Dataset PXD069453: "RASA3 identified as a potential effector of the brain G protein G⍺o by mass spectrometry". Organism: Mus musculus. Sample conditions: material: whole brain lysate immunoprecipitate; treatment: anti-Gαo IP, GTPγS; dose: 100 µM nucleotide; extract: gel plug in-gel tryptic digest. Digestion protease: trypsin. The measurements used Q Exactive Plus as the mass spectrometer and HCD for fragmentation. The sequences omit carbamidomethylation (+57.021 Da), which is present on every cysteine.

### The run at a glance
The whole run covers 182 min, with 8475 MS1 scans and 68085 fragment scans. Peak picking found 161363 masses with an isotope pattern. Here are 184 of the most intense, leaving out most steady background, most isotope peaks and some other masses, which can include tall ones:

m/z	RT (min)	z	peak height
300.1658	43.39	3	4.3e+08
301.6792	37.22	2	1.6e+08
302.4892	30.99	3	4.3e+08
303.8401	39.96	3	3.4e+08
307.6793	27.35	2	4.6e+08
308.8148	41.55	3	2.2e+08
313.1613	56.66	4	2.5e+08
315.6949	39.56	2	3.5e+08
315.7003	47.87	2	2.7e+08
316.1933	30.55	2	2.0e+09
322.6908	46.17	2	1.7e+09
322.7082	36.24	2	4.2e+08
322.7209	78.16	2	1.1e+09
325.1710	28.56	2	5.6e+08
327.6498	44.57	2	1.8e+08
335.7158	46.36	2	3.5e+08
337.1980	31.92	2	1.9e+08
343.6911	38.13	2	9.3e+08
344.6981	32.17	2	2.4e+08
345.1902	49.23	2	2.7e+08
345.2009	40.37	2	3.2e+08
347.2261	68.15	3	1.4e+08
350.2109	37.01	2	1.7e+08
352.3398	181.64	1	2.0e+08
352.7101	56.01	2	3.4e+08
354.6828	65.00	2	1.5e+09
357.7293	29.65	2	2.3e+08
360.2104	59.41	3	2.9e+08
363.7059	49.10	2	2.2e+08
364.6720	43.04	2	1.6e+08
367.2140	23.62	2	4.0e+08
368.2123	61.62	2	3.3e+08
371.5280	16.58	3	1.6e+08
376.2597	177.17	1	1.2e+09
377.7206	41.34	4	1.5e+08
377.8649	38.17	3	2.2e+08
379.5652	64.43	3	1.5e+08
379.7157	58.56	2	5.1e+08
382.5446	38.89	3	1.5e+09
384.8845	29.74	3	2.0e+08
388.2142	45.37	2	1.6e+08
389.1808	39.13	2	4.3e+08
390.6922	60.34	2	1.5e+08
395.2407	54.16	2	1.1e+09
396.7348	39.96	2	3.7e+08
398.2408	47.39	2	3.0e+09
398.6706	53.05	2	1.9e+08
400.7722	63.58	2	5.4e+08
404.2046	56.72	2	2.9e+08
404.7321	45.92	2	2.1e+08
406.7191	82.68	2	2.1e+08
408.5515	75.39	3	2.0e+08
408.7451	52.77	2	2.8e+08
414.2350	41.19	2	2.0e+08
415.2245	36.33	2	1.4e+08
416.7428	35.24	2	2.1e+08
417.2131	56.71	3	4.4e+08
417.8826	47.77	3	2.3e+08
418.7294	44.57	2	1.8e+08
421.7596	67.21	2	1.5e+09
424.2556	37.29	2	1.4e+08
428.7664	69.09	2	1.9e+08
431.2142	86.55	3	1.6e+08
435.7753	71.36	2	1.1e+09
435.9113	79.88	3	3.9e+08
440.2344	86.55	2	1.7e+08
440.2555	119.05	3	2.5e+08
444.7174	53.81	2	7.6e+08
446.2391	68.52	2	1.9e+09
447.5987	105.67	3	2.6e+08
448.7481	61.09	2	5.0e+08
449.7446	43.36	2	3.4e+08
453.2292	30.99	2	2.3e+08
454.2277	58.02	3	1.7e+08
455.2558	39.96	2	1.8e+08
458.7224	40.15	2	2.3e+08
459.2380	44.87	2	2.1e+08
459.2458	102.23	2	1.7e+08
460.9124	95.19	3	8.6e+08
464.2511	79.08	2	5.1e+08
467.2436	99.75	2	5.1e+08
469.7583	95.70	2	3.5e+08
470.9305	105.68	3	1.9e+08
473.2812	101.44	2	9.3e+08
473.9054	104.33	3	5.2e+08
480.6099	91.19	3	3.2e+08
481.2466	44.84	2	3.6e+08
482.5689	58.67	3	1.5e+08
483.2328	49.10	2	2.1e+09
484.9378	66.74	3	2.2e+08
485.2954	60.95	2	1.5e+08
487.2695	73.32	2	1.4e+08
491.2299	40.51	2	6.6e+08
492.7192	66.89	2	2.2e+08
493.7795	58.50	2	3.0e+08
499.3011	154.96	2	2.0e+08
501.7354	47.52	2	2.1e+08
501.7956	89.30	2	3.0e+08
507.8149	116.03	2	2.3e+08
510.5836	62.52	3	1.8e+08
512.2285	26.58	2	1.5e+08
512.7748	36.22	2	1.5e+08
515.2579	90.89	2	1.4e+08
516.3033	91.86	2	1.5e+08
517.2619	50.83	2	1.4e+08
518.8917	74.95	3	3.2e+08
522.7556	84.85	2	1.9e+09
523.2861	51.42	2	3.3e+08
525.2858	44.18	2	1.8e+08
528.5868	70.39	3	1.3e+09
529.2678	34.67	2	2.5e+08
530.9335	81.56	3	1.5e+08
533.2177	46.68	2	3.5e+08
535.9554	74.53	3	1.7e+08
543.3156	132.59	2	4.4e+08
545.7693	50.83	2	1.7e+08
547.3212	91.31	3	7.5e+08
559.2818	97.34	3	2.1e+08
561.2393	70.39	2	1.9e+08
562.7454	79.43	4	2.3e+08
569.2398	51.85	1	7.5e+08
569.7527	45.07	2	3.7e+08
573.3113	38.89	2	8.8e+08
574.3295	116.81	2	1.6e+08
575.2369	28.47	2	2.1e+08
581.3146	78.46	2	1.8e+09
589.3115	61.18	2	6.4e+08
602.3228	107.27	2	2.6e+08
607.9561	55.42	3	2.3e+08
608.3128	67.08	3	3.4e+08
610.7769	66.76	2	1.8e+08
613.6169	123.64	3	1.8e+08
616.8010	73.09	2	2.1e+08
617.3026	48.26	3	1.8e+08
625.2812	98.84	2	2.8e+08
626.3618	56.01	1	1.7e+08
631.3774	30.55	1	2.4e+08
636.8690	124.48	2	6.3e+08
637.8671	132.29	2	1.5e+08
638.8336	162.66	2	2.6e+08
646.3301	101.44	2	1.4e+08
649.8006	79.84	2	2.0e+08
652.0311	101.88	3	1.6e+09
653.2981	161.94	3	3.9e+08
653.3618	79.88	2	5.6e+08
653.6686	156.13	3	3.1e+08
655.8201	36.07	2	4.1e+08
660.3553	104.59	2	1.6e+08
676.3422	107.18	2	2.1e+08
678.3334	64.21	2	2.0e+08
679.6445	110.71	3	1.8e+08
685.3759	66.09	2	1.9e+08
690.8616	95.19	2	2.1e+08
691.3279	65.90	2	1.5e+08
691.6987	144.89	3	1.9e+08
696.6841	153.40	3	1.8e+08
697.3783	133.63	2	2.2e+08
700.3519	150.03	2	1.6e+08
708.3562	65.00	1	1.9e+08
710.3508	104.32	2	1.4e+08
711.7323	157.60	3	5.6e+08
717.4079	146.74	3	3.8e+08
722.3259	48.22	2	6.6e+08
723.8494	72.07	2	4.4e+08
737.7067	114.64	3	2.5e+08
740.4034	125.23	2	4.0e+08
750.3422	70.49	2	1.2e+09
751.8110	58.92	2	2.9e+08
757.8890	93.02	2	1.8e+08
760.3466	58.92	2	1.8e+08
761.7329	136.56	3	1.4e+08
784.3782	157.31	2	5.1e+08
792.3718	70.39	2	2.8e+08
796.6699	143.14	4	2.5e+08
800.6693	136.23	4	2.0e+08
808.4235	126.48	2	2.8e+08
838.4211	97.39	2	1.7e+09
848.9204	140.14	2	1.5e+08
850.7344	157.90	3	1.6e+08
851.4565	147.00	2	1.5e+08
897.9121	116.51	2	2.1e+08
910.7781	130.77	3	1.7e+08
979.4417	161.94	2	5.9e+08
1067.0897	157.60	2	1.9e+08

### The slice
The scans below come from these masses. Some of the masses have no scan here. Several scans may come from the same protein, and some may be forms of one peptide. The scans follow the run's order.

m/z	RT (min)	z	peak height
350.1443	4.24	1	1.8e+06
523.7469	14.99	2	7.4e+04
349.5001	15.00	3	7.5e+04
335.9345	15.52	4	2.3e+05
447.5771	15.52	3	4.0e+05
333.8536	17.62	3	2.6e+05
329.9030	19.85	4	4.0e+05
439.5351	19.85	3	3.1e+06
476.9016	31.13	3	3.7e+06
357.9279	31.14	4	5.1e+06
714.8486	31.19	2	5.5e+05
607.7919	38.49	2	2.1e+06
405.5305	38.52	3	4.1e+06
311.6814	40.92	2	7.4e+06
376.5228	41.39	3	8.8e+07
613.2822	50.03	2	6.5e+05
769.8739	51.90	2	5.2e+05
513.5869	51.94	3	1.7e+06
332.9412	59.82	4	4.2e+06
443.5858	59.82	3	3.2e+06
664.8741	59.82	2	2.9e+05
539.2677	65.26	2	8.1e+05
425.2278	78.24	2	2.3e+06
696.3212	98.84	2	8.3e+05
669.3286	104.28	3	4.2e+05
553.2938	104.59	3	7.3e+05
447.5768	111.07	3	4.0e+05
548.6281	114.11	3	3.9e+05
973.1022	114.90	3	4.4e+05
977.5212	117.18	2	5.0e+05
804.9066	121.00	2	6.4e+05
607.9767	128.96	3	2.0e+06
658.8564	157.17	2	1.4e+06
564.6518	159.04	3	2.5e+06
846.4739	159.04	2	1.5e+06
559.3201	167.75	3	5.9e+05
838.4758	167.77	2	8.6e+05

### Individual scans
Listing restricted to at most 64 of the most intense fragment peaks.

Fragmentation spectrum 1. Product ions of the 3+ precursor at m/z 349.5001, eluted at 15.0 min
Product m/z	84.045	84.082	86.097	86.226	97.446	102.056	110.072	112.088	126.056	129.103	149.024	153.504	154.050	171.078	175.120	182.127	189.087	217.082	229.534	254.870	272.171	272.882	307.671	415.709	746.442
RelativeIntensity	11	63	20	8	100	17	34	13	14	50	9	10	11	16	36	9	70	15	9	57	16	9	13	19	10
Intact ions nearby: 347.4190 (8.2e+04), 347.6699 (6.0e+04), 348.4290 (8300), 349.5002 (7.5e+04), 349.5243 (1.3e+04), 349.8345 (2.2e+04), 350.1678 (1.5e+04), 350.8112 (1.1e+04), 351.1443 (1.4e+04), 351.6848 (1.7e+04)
Marked peaks:
175.12: y1 +R
307.67: y5++
415.71: y7++ +SE
217.08: b2 +SE
189.09: a2
84.05: immonium E-H2O
102.06: immonium E
112.09: immonium R-NH3
Proposed sequence: SESEGRPER (probable, 90%)
Protein: Rho guanine nucleotide exchange factor TIAM1 (Tiam1, Q60610)

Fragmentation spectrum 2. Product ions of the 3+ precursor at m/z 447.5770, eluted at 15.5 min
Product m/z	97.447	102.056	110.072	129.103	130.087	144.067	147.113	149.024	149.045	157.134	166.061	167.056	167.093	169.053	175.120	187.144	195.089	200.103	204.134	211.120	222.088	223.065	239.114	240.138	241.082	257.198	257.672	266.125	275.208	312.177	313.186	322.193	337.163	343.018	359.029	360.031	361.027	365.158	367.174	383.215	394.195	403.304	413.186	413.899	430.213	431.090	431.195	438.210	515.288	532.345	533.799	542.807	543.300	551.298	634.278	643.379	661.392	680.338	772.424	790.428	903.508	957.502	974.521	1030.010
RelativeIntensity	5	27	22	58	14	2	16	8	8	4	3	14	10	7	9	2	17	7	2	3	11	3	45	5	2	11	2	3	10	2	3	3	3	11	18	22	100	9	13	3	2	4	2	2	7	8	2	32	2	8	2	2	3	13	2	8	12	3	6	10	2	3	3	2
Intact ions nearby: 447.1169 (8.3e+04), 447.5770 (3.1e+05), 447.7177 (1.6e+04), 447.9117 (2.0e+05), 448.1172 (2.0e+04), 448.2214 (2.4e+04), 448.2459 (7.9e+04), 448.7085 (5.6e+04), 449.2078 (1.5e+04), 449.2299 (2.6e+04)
Marked peaks:
147.11: y1 +K
275.21: y2 +K
403.30: y3 +K
532.35: y4 +E
661.39: y5 +E
790.43: y6 +E
903.51: y7 +L
413.90: y10+++ +HQA
239.11: b2 +TH
367.17: b3 +Q
438.21: b4 +A
551.30: b5 +L
680.34: b6 +E
129.10: y1-H2O
130.09: y1-NH3
257.20: y2-H2O
257.67: y4-H2O++
643.38: y5-H2O
322.19: y5-H2O++
772.42: y6-H2O
542.81: y9-H2O++
543.30: y9-NH3++
211.12: a2
313.19: int(QAL)
337.16: int(HQA)
102.06: immonium E
110.07: immonium H
Proposed sequence: THQALEEEKKK (confident, 99%)
Protein: Guanylate cyclase soluble subunit alpha-2 (Gucy1a2, F8VQK3)

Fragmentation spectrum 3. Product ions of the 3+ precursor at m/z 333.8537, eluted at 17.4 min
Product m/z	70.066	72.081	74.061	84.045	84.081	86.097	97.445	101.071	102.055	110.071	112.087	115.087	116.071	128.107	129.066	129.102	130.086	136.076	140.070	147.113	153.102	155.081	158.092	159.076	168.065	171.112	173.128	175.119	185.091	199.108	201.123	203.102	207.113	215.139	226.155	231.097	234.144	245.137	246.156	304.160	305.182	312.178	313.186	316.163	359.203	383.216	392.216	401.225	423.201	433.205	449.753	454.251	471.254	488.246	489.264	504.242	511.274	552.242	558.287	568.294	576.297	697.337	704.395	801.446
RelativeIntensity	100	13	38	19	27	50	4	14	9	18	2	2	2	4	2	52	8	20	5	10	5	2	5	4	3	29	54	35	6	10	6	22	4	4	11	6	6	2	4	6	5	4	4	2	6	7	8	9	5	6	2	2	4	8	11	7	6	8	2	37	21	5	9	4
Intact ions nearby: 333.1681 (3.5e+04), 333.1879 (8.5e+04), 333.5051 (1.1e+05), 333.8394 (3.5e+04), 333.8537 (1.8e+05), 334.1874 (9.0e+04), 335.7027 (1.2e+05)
Marked peaks:
147.11: y1 +K
74.06: y1++
234.14: y2 +S
305.18: y3 +A
392.22: y4 +S
489.26: y5 +P
245.14: y5++
576.30: y6 +S
704.40: y7 +K
801.45: y8 +P
401.23: y8++
449.75: y9++ +P
199.11: b2 +TP
129.10: y1-H2O
130.09: y1-NH3
471.25: y5-H2O
558.29: y6-H2O
171.11: a2
313.19: int(PKS)
70.07: immonium P
84.08: immonium K-NH3
Proposed sequence: TPPKSPSASK (confident, 99%)
Protein: Microtubule-associated protein tau (Mapt, P10637)
Probably mixed in: TVTEGGAAHR (3+, m/z 333.51): y1 175.12, b2 201.12, y2 312.18, y3 383.22, y4 454.25, y5 511.27, y6 568.29, y7 697.34

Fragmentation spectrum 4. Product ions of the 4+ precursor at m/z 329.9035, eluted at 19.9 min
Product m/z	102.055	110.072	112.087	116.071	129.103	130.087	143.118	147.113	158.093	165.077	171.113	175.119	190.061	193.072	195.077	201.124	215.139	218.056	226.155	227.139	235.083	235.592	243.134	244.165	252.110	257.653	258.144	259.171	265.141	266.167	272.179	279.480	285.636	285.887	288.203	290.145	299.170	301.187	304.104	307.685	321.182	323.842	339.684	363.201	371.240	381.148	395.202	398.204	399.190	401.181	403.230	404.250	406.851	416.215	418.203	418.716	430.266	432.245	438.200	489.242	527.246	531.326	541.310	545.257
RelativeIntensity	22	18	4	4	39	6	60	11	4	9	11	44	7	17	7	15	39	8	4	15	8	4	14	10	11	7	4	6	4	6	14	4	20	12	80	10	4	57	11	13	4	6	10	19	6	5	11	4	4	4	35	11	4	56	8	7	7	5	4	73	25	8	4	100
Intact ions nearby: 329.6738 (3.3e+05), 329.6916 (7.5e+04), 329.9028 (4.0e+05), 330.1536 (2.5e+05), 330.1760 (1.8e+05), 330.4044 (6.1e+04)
Marked peaks:
175.12: y1 +R
288.20: y2 +L
403.23: y3 +D
531.33: y4 +K
266.17: y4++
339.68: y5++ +M[Oxidation]
252.11: b2 +NH
381.15: b3 +E
158.09: y1-NH3
257.65: y4-NH3++
307.69: y5-CH4SO++
395.20: y6-H2O++
235.08: b2-NH3
102.06: immonium E
110.07: immonium H
112.09: immonium R-NH3
Proposed sequence: NHEEEM[Oxidation]KDLR (confident, 99%)
Protein: Keratin, type I cytoskeletal 10 (KRT10, P13645, Homo sapiens) (or a close relative), a common contaminant

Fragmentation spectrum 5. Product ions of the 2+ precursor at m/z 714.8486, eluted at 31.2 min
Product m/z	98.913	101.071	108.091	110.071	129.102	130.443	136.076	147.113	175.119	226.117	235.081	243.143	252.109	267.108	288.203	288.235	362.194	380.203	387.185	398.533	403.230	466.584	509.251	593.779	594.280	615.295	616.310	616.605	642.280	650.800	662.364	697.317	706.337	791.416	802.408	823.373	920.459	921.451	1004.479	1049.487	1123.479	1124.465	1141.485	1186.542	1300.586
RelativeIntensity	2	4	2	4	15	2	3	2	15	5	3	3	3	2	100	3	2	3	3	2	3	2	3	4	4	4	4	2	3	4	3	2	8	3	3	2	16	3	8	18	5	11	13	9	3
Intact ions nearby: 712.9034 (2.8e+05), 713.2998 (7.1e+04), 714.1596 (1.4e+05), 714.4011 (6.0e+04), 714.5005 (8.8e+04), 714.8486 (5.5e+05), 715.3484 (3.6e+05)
Compared with scan 4, the neutral mass is about 112.10 Da heavier. Recurring here: that scan's y1, y2 and y3.
Marked peaks:
175.12: y1 +R
288.20: y2 +L
403.23: y3 +D
662.36: y5 +MK
791.42: y6 +E
920.46: y7 +E
1049.49: y8 +E
1186.54: y9 +H
593.78: y9++
1300.59: y10 +N
650.80: y10++
243.14: b2 +KN
380.20: b3 +H
509.25: b4 +E
1141.49: b9
642.28: y10-NH3++
226.12: b2-NH3
362.19: b3-H2O
1123.48: b9-H2O
1124.47: b9-NH3
706.34: prec-NH3++
252.11: int(NH)
267.11: int(HE)
110.07: immonium H
594.28: y9++ isotope
Proposed sequence: KNHEEEMKDLR (confident, 99%)
Protein: Keratin, type I cytoskeletal 10 (KRT10, P13645, Homo sapiens) (or a close relative), a common contaminant

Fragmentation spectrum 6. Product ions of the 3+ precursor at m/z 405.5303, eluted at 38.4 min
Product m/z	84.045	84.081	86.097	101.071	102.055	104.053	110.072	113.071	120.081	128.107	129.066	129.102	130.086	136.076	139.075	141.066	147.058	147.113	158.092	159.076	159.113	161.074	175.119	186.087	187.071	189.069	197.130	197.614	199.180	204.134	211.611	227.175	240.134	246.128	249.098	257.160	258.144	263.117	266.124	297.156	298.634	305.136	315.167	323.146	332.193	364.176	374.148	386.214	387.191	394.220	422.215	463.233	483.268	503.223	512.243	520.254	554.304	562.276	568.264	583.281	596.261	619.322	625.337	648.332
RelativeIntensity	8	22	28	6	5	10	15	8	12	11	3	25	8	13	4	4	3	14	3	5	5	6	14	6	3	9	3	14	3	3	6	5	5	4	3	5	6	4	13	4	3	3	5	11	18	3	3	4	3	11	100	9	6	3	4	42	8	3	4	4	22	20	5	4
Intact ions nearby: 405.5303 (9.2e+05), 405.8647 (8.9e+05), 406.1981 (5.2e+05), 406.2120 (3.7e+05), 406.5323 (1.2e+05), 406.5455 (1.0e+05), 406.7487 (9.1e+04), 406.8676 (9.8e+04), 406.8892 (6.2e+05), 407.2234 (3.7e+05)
Marked peaks:
175.12: y1 +R
463.23: y5
520.25: y6 +G
159.08: b2 +SA
158.09: y1-NH3
503.22: y6-NH3
141.07: b2-H2O
84.08: immonium K-NH3
136.08: immonium Y
Proposed sequence: SATKYGSGGGSSR (probable, 90%)
Protein: Keratin, type II cytoskeletal 1b (Krt77, Q6IFZ6) (or a close relative), a common contaminant

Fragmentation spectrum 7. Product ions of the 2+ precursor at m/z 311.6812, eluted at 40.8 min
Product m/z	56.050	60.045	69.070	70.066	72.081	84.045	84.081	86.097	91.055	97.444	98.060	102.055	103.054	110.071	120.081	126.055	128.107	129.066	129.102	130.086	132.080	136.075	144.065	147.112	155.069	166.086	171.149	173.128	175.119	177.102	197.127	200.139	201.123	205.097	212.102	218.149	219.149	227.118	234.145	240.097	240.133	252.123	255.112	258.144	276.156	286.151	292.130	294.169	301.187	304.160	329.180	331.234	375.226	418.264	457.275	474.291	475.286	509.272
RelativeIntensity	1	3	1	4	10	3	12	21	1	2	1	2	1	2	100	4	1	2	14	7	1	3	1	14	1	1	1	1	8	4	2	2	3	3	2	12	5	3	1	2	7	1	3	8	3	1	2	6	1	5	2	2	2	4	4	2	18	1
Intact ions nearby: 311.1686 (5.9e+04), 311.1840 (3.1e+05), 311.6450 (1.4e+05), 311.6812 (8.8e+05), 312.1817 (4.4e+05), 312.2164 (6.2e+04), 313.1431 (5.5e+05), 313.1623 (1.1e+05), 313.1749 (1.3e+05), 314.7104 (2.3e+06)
Marked peaks: none
Proposed sequence: unassigned

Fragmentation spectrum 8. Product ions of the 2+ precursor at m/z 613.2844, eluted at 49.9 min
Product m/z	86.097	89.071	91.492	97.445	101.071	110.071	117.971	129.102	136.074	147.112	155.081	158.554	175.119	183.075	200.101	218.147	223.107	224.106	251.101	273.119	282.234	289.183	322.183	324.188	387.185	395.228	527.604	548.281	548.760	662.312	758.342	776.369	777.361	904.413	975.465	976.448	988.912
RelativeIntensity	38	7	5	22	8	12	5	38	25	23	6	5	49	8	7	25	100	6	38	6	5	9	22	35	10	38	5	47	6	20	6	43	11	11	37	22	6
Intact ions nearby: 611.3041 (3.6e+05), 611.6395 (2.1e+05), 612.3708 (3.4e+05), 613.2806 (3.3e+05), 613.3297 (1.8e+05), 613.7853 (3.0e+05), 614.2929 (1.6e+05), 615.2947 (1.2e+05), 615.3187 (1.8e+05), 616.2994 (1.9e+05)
Marked peaks:
175.12: y1 +R
322.18: y2 +F
548.28: y4 +PE
776.37: y6 +NN
904.41: y7 +Q
975.47: y8 +A
251.10: b2 +SY
223.11: a2
200.10: int(AQ)
101.07: immonium Q
136.07: immonium Y
Proposed sequence: SYAQNNPEFR (confident, 99%)
Protein: Double zinc ribbon and ankyrin repeat-containing protein 1 (Dzank1, Q8C008)

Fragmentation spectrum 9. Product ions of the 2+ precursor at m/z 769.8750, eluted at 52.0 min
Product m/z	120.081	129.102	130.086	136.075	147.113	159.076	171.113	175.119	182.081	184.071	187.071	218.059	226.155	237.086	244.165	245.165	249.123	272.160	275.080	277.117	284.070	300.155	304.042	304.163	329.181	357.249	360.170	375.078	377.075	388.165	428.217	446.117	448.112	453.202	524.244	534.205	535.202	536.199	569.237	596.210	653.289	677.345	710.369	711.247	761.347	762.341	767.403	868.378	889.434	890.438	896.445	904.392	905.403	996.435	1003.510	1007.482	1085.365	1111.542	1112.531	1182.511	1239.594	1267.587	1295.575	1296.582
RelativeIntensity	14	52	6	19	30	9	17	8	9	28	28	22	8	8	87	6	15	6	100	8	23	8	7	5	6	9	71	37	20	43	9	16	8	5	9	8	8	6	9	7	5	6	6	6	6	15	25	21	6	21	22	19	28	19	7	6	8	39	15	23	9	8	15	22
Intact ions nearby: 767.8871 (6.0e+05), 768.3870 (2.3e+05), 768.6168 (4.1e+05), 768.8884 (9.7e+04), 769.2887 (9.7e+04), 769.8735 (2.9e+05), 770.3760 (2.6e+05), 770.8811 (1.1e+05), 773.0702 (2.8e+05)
Marked peaks:
147.11: y1 +K
244.17: y2 +P
357.25: y3 +I
767.40: y7
896.45: y8 +E
1111.54: y10 +SQ
1239.59: y12 +GA
187.07: b2 +GE
300.16: b3 +L
428.22: b5 +GA
1182.51: b12
1295.58: b13 +I
129.10: y1-H2O
130.09: y1-NH3
226.16: y2-H2O
1007.48: y9-NH3
159.08: a2
272.16: a3
1267.59: a13
329.18: int(LGAS)
1296.58: b13 isotope
Proposed sequence: GELGASQEGSEHIPK (confident, 99%)
Protein: Sorbin and SH3 domain-containing protein 1 (Sorbs1, Q62417)

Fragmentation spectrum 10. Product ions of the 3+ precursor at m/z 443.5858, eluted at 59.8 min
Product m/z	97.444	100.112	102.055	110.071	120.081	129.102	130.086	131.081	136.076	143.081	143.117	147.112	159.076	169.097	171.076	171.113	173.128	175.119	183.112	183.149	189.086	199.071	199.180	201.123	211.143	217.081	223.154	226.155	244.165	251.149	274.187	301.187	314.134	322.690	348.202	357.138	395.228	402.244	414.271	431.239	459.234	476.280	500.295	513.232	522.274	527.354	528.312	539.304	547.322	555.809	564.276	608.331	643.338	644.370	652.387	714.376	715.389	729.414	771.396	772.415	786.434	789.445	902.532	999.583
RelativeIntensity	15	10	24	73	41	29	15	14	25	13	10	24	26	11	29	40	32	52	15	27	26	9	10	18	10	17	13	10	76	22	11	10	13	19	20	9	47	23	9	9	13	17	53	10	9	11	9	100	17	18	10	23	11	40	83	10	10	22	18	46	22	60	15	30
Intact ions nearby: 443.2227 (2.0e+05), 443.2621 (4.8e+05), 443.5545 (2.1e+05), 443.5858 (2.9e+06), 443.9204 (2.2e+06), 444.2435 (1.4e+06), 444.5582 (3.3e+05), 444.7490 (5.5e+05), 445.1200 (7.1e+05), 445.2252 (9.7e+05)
Marked peaks:
175.12: y1 +R
274.19: y2 +V
402.24: y3 +Q
539.30: y4 +H
652.39: y5 +I
789.45: y6 +H
395.23: y6++
902.53: y7 +L
999.58: y8 +P
500.30: y8++
608.33: y10++ +SE
201.12: b2 +IS
522.27: y4-NH3
772.42: y6-NH3
555.81: y9-H2O++
183.11: b2-H2O
173.13: a2
183.15: int(PL-CO)
189.09: int(SE-CO)
199.07: int(SE-H2O)
211.14: int(PL)
217.08: int(SE)
223.15: int(LH-CO)
251.15: int(LH)
314.13: int(SEP)
348.20: int(PLH)
102.06: immonium E
110.07: immonium H
Proposed sequence: ISEPLHIHQVR (confident, 99%)
Protein: Acyl-coenzyme A thioesterase 9, mitochondrial (Acot9, Q9R0X4)

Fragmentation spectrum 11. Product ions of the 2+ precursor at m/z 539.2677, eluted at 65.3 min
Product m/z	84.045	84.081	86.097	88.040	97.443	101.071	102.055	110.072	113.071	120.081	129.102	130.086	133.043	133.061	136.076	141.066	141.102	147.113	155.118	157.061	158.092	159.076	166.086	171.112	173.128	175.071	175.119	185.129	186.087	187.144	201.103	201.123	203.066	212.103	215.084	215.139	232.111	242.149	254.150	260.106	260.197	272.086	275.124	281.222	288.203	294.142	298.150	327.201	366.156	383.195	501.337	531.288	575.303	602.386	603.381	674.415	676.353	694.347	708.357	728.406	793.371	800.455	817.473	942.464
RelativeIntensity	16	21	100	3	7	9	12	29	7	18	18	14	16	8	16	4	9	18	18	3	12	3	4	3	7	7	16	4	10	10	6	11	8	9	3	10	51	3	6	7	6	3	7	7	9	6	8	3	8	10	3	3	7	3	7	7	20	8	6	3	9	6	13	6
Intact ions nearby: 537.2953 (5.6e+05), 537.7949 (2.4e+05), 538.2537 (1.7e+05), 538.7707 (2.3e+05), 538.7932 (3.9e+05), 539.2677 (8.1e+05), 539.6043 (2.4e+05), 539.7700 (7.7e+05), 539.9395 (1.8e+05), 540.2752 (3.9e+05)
Marked peaks: none
Proposed sequence: unidentified

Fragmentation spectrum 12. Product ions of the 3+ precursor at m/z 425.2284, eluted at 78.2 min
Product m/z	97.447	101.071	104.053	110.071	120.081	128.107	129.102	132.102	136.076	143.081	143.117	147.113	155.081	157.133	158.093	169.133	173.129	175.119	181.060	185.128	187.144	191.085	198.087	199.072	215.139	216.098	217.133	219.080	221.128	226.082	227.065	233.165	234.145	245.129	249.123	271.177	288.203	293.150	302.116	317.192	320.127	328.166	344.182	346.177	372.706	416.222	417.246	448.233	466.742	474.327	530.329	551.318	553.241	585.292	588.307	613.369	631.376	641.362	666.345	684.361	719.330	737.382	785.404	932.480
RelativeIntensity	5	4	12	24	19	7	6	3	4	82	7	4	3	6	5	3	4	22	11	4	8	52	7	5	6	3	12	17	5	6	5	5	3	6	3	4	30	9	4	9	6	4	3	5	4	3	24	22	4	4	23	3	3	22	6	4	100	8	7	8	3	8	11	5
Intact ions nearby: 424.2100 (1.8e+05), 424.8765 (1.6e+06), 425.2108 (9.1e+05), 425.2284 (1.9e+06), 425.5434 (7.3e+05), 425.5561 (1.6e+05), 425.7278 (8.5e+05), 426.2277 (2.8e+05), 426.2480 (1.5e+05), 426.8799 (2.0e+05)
Marked peaks:
175.12: y1 +R
288.20: y2 +L
785.40: b7
158.09: y1-NH3
271.18: y2-NH3
101.07: a1
Proposed sequence: QLVESDINSLR (unlikely, 25%)

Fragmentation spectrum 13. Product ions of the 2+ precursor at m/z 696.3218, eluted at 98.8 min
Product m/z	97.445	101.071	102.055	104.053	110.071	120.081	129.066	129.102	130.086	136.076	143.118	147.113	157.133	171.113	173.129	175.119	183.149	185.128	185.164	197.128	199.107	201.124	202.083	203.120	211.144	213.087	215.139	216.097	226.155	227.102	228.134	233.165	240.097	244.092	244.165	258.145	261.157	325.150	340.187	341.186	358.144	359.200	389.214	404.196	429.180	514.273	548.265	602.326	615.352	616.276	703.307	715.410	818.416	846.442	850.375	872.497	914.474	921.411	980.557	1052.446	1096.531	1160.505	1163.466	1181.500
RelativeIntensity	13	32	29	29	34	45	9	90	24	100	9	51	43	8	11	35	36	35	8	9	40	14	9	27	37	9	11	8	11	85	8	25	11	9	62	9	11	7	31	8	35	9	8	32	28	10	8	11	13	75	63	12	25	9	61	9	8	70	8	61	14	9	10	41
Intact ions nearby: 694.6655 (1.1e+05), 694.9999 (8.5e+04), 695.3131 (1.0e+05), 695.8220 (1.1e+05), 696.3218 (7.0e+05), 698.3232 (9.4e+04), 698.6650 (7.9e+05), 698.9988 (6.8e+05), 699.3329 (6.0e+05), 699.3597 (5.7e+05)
Marked peaks:
147.11: y1 +K
244.17: y2 +P
404.20: y3 +C
616.28: y5 +PD
703.31: y6 +S
850.38: y7 +F
921.41: y8 +A
1052.45: y9 +M
1181.50: y10 +E
211.14: b2 +LP
340.19: b3 +E
129.10: y1-H2O
130.09: y1-NH3
226.16: y2-H2O
183.15: a2
199.11: int(PE-CO)
213.09: int(PD)
227.10: int(PE)
358.14: int(PEM)
429.18: int(PEMA)
102.06: immonium E
104.05: immonium M
120.08: immonium F
Proposed sequence: LPEMAFSPDCPK (confident, 99%)
Protein: Ubiquitin-like modifier-activating enzyme ATG7 (Atg7, Q9D906)

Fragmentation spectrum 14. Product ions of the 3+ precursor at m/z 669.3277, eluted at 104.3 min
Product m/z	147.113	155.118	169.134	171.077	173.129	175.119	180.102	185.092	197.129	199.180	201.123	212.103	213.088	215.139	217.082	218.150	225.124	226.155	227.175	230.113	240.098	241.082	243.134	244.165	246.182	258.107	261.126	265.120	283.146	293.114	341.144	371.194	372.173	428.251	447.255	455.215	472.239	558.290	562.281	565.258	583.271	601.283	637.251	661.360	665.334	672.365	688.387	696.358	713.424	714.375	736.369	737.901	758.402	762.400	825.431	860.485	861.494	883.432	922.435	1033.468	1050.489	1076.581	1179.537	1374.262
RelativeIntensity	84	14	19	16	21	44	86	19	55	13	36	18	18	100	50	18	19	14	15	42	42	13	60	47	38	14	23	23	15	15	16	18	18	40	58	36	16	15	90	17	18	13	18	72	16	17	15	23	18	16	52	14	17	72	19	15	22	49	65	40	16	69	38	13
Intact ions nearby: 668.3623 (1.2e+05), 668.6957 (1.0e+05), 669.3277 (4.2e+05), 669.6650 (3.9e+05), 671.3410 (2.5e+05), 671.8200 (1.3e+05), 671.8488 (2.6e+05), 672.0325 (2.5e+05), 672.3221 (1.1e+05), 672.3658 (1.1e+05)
Marked peaks:
147.11: y1 +K
218.15: y2 +A
447.26: y5 +TGA
562.28: y6 +D
661.36: y7 +V
762.40: y8 +T
922.44: y9 +C
1050.49: y10 +Q
1179.54: y11 +E
243.13: b2 +EL
372.17: b3 +E
601.28: b5 +TQ
714.38: b6 +L
201.12: y2-NH3
1033.47: y10-NH3
225.12: b2-H2O
455.22: b4-H2O
583.27: b5-H2O
696.36: b6-H2O
215.14: a2
199.18: int(LL-CO)
212.10: int(TQ-H2O)
217.08: int(DT)
227.18: int(LL)
230.11: int(TQ)
240.10: int(EQ-H2O)
258.11: int(EQ)
371.19: int(LEQ)
472.24: int(LETQ)
Proposed sequence: ELETQLLEQCTVDTGAAK (confident, 99%)
Protein: Actin-related protein 10 (Actr10, Q9QZB7)

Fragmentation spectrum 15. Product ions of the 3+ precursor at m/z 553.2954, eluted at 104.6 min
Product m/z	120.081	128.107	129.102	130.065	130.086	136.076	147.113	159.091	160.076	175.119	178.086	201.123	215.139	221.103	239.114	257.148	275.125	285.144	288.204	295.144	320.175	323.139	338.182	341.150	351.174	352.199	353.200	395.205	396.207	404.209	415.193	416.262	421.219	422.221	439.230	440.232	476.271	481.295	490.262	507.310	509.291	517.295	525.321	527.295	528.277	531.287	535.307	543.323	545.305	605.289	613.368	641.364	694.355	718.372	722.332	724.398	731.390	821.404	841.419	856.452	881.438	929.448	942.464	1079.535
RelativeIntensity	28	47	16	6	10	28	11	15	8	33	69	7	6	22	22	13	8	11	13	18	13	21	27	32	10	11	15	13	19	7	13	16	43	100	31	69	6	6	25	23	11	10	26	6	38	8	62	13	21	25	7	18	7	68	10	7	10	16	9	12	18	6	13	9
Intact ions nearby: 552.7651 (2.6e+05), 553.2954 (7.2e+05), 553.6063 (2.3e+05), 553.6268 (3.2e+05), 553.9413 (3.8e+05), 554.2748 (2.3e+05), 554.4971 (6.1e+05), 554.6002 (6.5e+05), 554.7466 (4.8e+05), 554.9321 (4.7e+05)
Marked peaks: none
Proposed sequence: not identified

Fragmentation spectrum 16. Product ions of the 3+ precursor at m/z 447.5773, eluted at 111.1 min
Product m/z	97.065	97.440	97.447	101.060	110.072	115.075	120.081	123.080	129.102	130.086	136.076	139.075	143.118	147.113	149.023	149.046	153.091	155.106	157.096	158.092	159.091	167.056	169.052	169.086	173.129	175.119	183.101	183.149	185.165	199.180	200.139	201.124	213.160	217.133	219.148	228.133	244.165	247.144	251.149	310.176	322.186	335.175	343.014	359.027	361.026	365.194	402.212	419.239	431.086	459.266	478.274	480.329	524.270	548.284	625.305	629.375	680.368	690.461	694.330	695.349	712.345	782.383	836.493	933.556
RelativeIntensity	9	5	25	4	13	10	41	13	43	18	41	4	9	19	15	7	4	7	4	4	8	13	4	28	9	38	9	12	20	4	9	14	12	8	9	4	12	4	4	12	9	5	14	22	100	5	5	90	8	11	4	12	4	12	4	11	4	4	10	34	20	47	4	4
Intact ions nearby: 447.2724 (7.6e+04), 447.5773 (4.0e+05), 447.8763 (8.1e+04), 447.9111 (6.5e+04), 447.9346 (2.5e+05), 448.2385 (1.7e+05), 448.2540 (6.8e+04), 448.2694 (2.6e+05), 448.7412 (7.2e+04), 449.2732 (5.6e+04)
Marked peaks:
175.12: y1 +R
322.19: y2 +F
419.24: y3 +P
629.38: y5 +PL
228.13: b2 +NI
365.19: b3 +H
183.10: b3++
478.27: b4 +L
625.31: b5 +M[Oxidation]
712.35: b6 +S
158.09: y1-NH3
402.21: y3-NH3
548.28: y9-H2O++
694.33: b6-H2O
200.14: a2
110.07: immonium H
120.08: immonium F
Proposed sequence: NIHLM[Oxidation]SPLPFR (confident, 99%)
Protein: Sorbin and SH3 domain-containing protein 1 (Sorbs1, Q62417)

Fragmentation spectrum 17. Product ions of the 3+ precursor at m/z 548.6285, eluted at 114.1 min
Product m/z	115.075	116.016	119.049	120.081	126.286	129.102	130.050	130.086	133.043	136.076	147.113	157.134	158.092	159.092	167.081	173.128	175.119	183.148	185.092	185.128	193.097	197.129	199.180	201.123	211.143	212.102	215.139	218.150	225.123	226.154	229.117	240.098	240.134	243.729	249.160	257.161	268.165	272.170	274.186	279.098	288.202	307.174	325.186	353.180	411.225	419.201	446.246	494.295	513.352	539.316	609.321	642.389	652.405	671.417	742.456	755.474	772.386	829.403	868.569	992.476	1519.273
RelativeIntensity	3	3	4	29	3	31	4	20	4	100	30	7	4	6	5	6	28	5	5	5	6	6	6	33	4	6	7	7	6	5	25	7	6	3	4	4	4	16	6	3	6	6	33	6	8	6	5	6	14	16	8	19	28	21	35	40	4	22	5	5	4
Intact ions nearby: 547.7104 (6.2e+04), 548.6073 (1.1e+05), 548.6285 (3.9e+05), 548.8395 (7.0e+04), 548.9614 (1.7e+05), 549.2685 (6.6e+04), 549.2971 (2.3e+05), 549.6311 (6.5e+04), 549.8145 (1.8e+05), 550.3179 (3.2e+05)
Marked peaks:
147.11: y1 +K
218.15: y2 +A
494.30: y4 +YL
609.32: y5 +D
772.39: y6 +Y
829.40: y7 +G
992.48: y8 +Y
226.15: b2 +KP
539.32: b5 +LEA
652.41: b6 +L
129.10: y1-H2O
130.09: y1-NH3
201.12: y2-NH3
411.23: int(PLEA)
136.08: immonium Y
Proposed sequence: KPLEALYGYDYLAK (confident, 99%)
Protein: Serine hydrolase BPHL (Bphl, Q8R164)

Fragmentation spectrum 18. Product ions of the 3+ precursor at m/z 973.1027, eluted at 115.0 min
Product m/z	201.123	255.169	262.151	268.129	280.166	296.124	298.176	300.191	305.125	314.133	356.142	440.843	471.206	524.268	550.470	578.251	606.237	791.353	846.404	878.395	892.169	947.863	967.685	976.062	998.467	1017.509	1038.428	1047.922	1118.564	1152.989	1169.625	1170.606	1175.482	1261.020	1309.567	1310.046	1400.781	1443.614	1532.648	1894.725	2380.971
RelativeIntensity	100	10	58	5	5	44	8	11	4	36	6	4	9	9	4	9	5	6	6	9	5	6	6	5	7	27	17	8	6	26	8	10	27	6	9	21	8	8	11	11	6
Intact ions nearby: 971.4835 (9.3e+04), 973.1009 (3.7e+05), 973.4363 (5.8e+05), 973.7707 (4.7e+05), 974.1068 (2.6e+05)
Marked peaks:
262.15: y2 +SR
578.25: y5 +SND
791.35: y7 +NV
878.40: y8 +S
1038.43: y9 +C
1175.48: y10 +H
1532.65: y13 +ELD
1894.73: y16 +CSD
947.86: y16++
1047.92: y18++ +SI
1152.99: y20++ +PL
1261.02: y22++ +SE
1309.57: y23++ +P
201.12: b2 +SL
300.19: b3 +V
280.17: int(PLS-H2O)
296.12: int(PSE-H2O)
298.18: int(PLS)
314.13: int(PSE)
524.27: int(PSEPL)
Proposed sequence: SLVPSEPLSICSDELDHCSNVSNDSR (confident, 99%)
Protein: Sorbin and SH3 domain-containing protein 1 (Sorbs1, Q62417)

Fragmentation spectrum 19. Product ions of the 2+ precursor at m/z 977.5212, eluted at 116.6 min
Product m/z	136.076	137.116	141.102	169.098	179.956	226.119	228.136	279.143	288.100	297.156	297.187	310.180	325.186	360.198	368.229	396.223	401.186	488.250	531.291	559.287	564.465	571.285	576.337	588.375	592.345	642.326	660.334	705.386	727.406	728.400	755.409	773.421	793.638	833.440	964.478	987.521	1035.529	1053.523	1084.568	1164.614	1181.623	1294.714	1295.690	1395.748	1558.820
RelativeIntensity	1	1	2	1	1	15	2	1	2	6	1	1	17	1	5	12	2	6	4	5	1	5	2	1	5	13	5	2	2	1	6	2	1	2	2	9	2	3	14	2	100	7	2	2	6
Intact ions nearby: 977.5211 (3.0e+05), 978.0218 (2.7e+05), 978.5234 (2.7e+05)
Marked peaks:
531.29: y4
660.33: y5 +E
773.42: y6 +L
1053.52: b9
1181.62: b10 +K
1294.71: b11 +L
642.33: y5-H2O
755.41: y6-H2O
1035.53: b9-H2O
1164.61: b10-NH3
Proposed sequence: IAEIH[Oxidation]ESRTKLEQDLR (unlikely, 35%)
Protein: Phosphatidylinositol 3-kinase regulatory subunit beta (Pik3r2, O08908), if the peptide is right

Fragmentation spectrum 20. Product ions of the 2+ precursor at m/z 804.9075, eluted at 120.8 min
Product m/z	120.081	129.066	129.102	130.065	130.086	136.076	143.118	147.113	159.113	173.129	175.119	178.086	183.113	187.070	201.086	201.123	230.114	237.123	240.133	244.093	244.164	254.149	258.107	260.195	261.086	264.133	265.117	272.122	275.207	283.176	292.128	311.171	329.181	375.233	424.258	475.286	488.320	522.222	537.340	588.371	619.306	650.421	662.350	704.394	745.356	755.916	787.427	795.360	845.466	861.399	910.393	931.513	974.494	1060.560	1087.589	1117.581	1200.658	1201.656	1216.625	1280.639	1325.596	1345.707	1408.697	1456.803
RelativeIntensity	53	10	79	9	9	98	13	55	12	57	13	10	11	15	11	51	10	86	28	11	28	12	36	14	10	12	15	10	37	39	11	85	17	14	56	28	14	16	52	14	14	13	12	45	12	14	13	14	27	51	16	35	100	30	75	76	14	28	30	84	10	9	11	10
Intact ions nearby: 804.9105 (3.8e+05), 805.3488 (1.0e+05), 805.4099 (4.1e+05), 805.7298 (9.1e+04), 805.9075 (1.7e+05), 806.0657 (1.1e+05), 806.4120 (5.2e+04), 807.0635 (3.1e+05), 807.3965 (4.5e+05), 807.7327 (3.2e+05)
Marked peaks:
147.11: y1 +K
260.20: y2 +L
475.29: y4 +NT
588.37: y5 +I
845.47: y7 +QE
1087.59: y9 +LE
1216.63: y10 +E
265.12: b2 +TY
522.22: b4 +QE
129.10: y1-H2O
130.09: y1-NH3
237.12: a2
136.08: immonium Y
Proposed sequence: TYQELEQEINTLK (confident, 98%)
Protein: RAS guanyl-releasing protein 1 (Rasgrp1, Q9Z1S3)
Probably mixed in: SLQYGEQVSEILSR (2+, m/z 804.92): y1 175.12, b2 201.12, b3 329.18, y3 375.23, y4 488.32, y6 704.39, y8 931.51, y9 1060.56, y10 1117.58, y11 1280.64, y12 1408.70

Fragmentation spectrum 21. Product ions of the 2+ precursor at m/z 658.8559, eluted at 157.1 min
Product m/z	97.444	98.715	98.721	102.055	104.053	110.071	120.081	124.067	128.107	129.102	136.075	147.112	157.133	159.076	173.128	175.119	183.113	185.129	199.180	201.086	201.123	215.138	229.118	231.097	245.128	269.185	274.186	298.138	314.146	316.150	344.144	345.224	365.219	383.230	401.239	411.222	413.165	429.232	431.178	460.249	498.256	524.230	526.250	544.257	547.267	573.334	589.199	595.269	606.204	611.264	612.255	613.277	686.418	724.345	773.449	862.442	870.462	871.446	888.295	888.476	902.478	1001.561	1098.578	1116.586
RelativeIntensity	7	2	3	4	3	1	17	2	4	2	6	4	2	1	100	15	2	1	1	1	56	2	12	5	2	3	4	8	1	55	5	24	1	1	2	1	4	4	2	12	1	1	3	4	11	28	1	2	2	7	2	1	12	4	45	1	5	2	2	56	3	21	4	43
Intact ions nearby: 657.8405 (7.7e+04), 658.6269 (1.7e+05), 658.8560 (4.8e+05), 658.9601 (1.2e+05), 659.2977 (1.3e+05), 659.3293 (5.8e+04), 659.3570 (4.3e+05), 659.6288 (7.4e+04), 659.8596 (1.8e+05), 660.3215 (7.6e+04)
Marked peaks:
175.12: y1 +R
274.19: y2 +V
345.22: y3 +A
460.25: y4 +D
573.33: y5 +I
686.42: y6 +I
773.45: y7 +S
888.48: y8 +D
1001.56: y9 +L
1116.59: y10 +D
201.12: b2 +SL
316.15: b3 +D
429.23: b4 +L
544.26: b5 +D
870.46: y8-H2O
871.45: y8-NH3
1098.58: y10-H2O
183.11: b2-H2O
298.14: b3-H2O
411.22: b4-H2O
526.25: b5-H2O
613.28: b6-H2O
173.13: a2
401.24: a4
229.12: int(LD)
344.14: int(DLD)
431.18: int(DLDS)
Proposed sequence: SLDLDSIIDAVR (confident, 99%)
Protein: Keratin, type II cytoskeletal 1b (Krt77, Q6IFZ6) (or a close relative), a common contaminant

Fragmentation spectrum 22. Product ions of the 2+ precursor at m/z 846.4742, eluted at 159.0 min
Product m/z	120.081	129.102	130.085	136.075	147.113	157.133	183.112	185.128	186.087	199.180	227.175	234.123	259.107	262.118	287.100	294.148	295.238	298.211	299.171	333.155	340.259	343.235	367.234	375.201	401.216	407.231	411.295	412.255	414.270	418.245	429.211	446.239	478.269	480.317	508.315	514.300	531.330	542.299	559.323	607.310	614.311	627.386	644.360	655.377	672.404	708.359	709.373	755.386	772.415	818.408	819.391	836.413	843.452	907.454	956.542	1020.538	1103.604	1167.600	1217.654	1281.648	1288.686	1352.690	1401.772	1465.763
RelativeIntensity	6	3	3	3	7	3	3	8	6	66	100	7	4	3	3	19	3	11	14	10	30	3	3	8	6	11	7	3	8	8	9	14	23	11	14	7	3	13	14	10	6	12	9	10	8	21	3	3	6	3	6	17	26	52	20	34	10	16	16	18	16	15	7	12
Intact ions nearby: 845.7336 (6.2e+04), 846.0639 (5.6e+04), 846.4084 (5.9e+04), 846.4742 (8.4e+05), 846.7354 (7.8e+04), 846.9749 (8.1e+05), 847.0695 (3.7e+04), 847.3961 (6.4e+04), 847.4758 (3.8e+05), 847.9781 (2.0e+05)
Marked peaks:
147.11: y1 +K
294.15: y2 +M[Oxidation]
407.23: y3 +L
478.27: y4 +A
607.31: y5 +E
708.36: y6 +T
836.41: y7 +Q
907.45: y8 +A
1020.54: y9 +L
1167.60: y10 +F
1281.65: y11 +N
1352.69: y12 +A
1465.76: y13 +L
227.18: b2 +IL
340.26: b3 +L
411.30: b4 +A
672.40: b6 +NF
129.10: y1-H2O
130.09: y1-NH3
343.24: y3-CH4SO
414.27: y4-CH4SO
644.36: y6-CH4SO
772.42: y7-CH4SO
818.41: y7-H2O
819.39: y7-NH3
843.45: y8-CH4SO
956.54: y9-CH4SO
1103.60: y10-CH4SO
1217.65: y11-CH4SO
1288.69: y12-CH4SO
1401.77: y13-CH4SO
508.32: b5-NH3
655.38: b6-NH3
199.18: a2
157.13: int(LA-CO)
185.13: int(LA)
186.09: int(AN)
234.12: int(NF-CO)
262.12: int(NF)
298.21: int(LLA)
299.17: int(LAN)
333.16: int(ANF)
375.20: int(NFL)
412.26: int(LLAN)
446.24: int(LANF)
120.08: immonium F
Proposed sequence: ILLANFLAQTEALM[Oxidation]K (confident, 99%)
Protein: Glucose-6-phosphate isomerase (Gpi, P06745)

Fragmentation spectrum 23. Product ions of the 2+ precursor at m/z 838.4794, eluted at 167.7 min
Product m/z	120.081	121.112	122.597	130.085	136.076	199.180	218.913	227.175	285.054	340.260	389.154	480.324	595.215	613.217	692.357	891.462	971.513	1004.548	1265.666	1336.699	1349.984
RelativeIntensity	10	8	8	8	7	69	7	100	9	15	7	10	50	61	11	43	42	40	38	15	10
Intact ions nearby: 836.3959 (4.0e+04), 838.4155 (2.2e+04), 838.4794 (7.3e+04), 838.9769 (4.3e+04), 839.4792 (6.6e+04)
Compared with scan 22, this peptide measures about 15.99 Da lighter. Recurring here: that scan's b2 and b3. Moved by the same mass: that scan's y6 to 692.36, y8 to 891.46, y9 to 1004.55, y11 to 1265.67, y12 to 1336.70.
Marked peaks:
692.36: y6
891.46: y8 +AQ
1004.55: y9 +L
1265.67: y11 +NF
1336.70: y12 +A
227.18: b2 +IL
340.26: b3 +L
130.09: y1-NH3
199.18: a2
120.08: immonium F
Proposed sequence: ILLANFLAQTEALMK (probable, 90%)
Protein: Glucose-6-phosphate isomerase (Gpi, P06745)

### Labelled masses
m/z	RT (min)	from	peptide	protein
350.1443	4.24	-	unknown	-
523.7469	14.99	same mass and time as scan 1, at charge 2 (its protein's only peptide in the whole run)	SESEGRPER	Tiam1 (rests on one peptide)
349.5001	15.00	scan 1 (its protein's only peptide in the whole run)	SESEGRPER	Tiam1 (rests on one peptide)
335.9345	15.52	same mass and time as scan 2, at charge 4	THQALEEEKKK	Gucy1a2
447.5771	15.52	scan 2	THQALEEEKKK	Gucy1a2
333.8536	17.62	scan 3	TPPKSPSASK	Mapt
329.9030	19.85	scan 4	NHEEEM[Oxidation]KDLR	KRT10 of Homo sapiens (or a close relative), a contaminant
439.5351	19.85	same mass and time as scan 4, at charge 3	NHEEEM[Oxidation]KDLR	KRT10 of Homo sapiens (or a close relative), a contaminant
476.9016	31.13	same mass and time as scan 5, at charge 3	KNHEEEMKDLR	KRT10 of Homo sapiens (or a close relative), a contaminant
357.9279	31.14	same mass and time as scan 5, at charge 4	KNHEEEMKDLR	KRT10 of Homo sapiens (or a close relative), a contaminant
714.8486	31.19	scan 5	KNHEEEMKDLR	KRT10 of Homo sapiens (or a close relative), a contaminant
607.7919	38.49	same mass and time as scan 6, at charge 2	SATKYGSGGGSSR	Krt77 (or a close relative), a contaminant
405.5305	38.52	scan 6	SATKYGSGGGSSR	Krt77 (or a close relative), a contaminant
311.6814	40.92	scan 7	unknown	-
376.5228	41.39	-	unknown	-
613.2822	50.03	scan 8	SYAQNNPEFR	Dzank1
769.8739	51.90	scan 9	GELGASQEGSEHIPK	Sorbs1
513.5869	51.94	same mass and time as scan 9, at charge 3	GELGASQEGSEHIPK	Sorbs1
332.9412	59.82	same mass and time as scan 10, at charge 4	ISEPLHIHQVR	Acot9
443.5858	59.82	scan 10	ISEPLHIHQVR	Acot9
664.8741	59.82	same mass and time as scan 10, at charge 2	ISEPLHIHQVR	Acot9
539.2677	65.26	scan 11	unknown	-
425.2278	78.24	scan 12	QLVESDINSLR (only a guess)	-
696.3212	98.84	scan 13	LPEMAFSPDCPK	Atg7
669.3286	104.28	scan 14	ELETQLLEQCTVDTGAAK	Actr10
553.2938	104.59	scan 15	unknown	-
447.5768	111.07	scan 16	NIHLM[Oxidation]SPLPFR	Sorbs1
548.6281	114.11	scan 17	KPLEALYGYDYLAK	Bphl
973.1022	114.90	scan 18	SLVPSEPLSICSDELDHCSNVSNDSR	Sorbs1
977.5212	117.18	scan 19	IAEIH[Oxidation]ESRTKLEQDLR (only a guess)	Pik3r2, if the peptide is right
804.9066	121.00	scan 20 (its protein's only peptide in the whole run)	TYQELEQEINTLK	Rasgrp1 (rests on one peptide)
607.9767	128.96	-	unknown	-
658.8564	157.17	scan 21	SLDLDSIIDAVR	Krt77 (or a close relative), a contaminant
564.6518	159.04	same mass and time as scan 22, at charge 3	ILLANFLAQTEALM[Oxidation]K	Gpi
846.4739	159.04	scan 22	ILLANFLAQTEALM[Oxidation]K	Gpi
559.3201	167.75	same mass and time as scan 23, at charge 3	ILLANFLAQTEALMK	Gpi
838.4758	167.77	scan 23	ILLANFLAQTEALMK	Gpi

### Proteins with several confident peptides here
- Scans 4 and 5: 2 peptides of Keratin, type I cytoskeletal 10 (KRT10, P13645, Homo sapiens), a common contaminant. These scans cover residues 285-295 of its 584 residues.
- Scans 6 and 21: 2 peptides of Keratin, type II cytoskeletal 1b (Krt77, Q6IFZ6), a common contaminant. These scans cover residues 331-342 and 543-555 of its 572 residues.
- Scans 9, 16 and 18: 3 peptides of Sorbin and SH3 domain-containing protein 1 (Sorbs1, Q62417). These scans cover residues 661-675, 763-788 and 848-858 of its 1290 residues.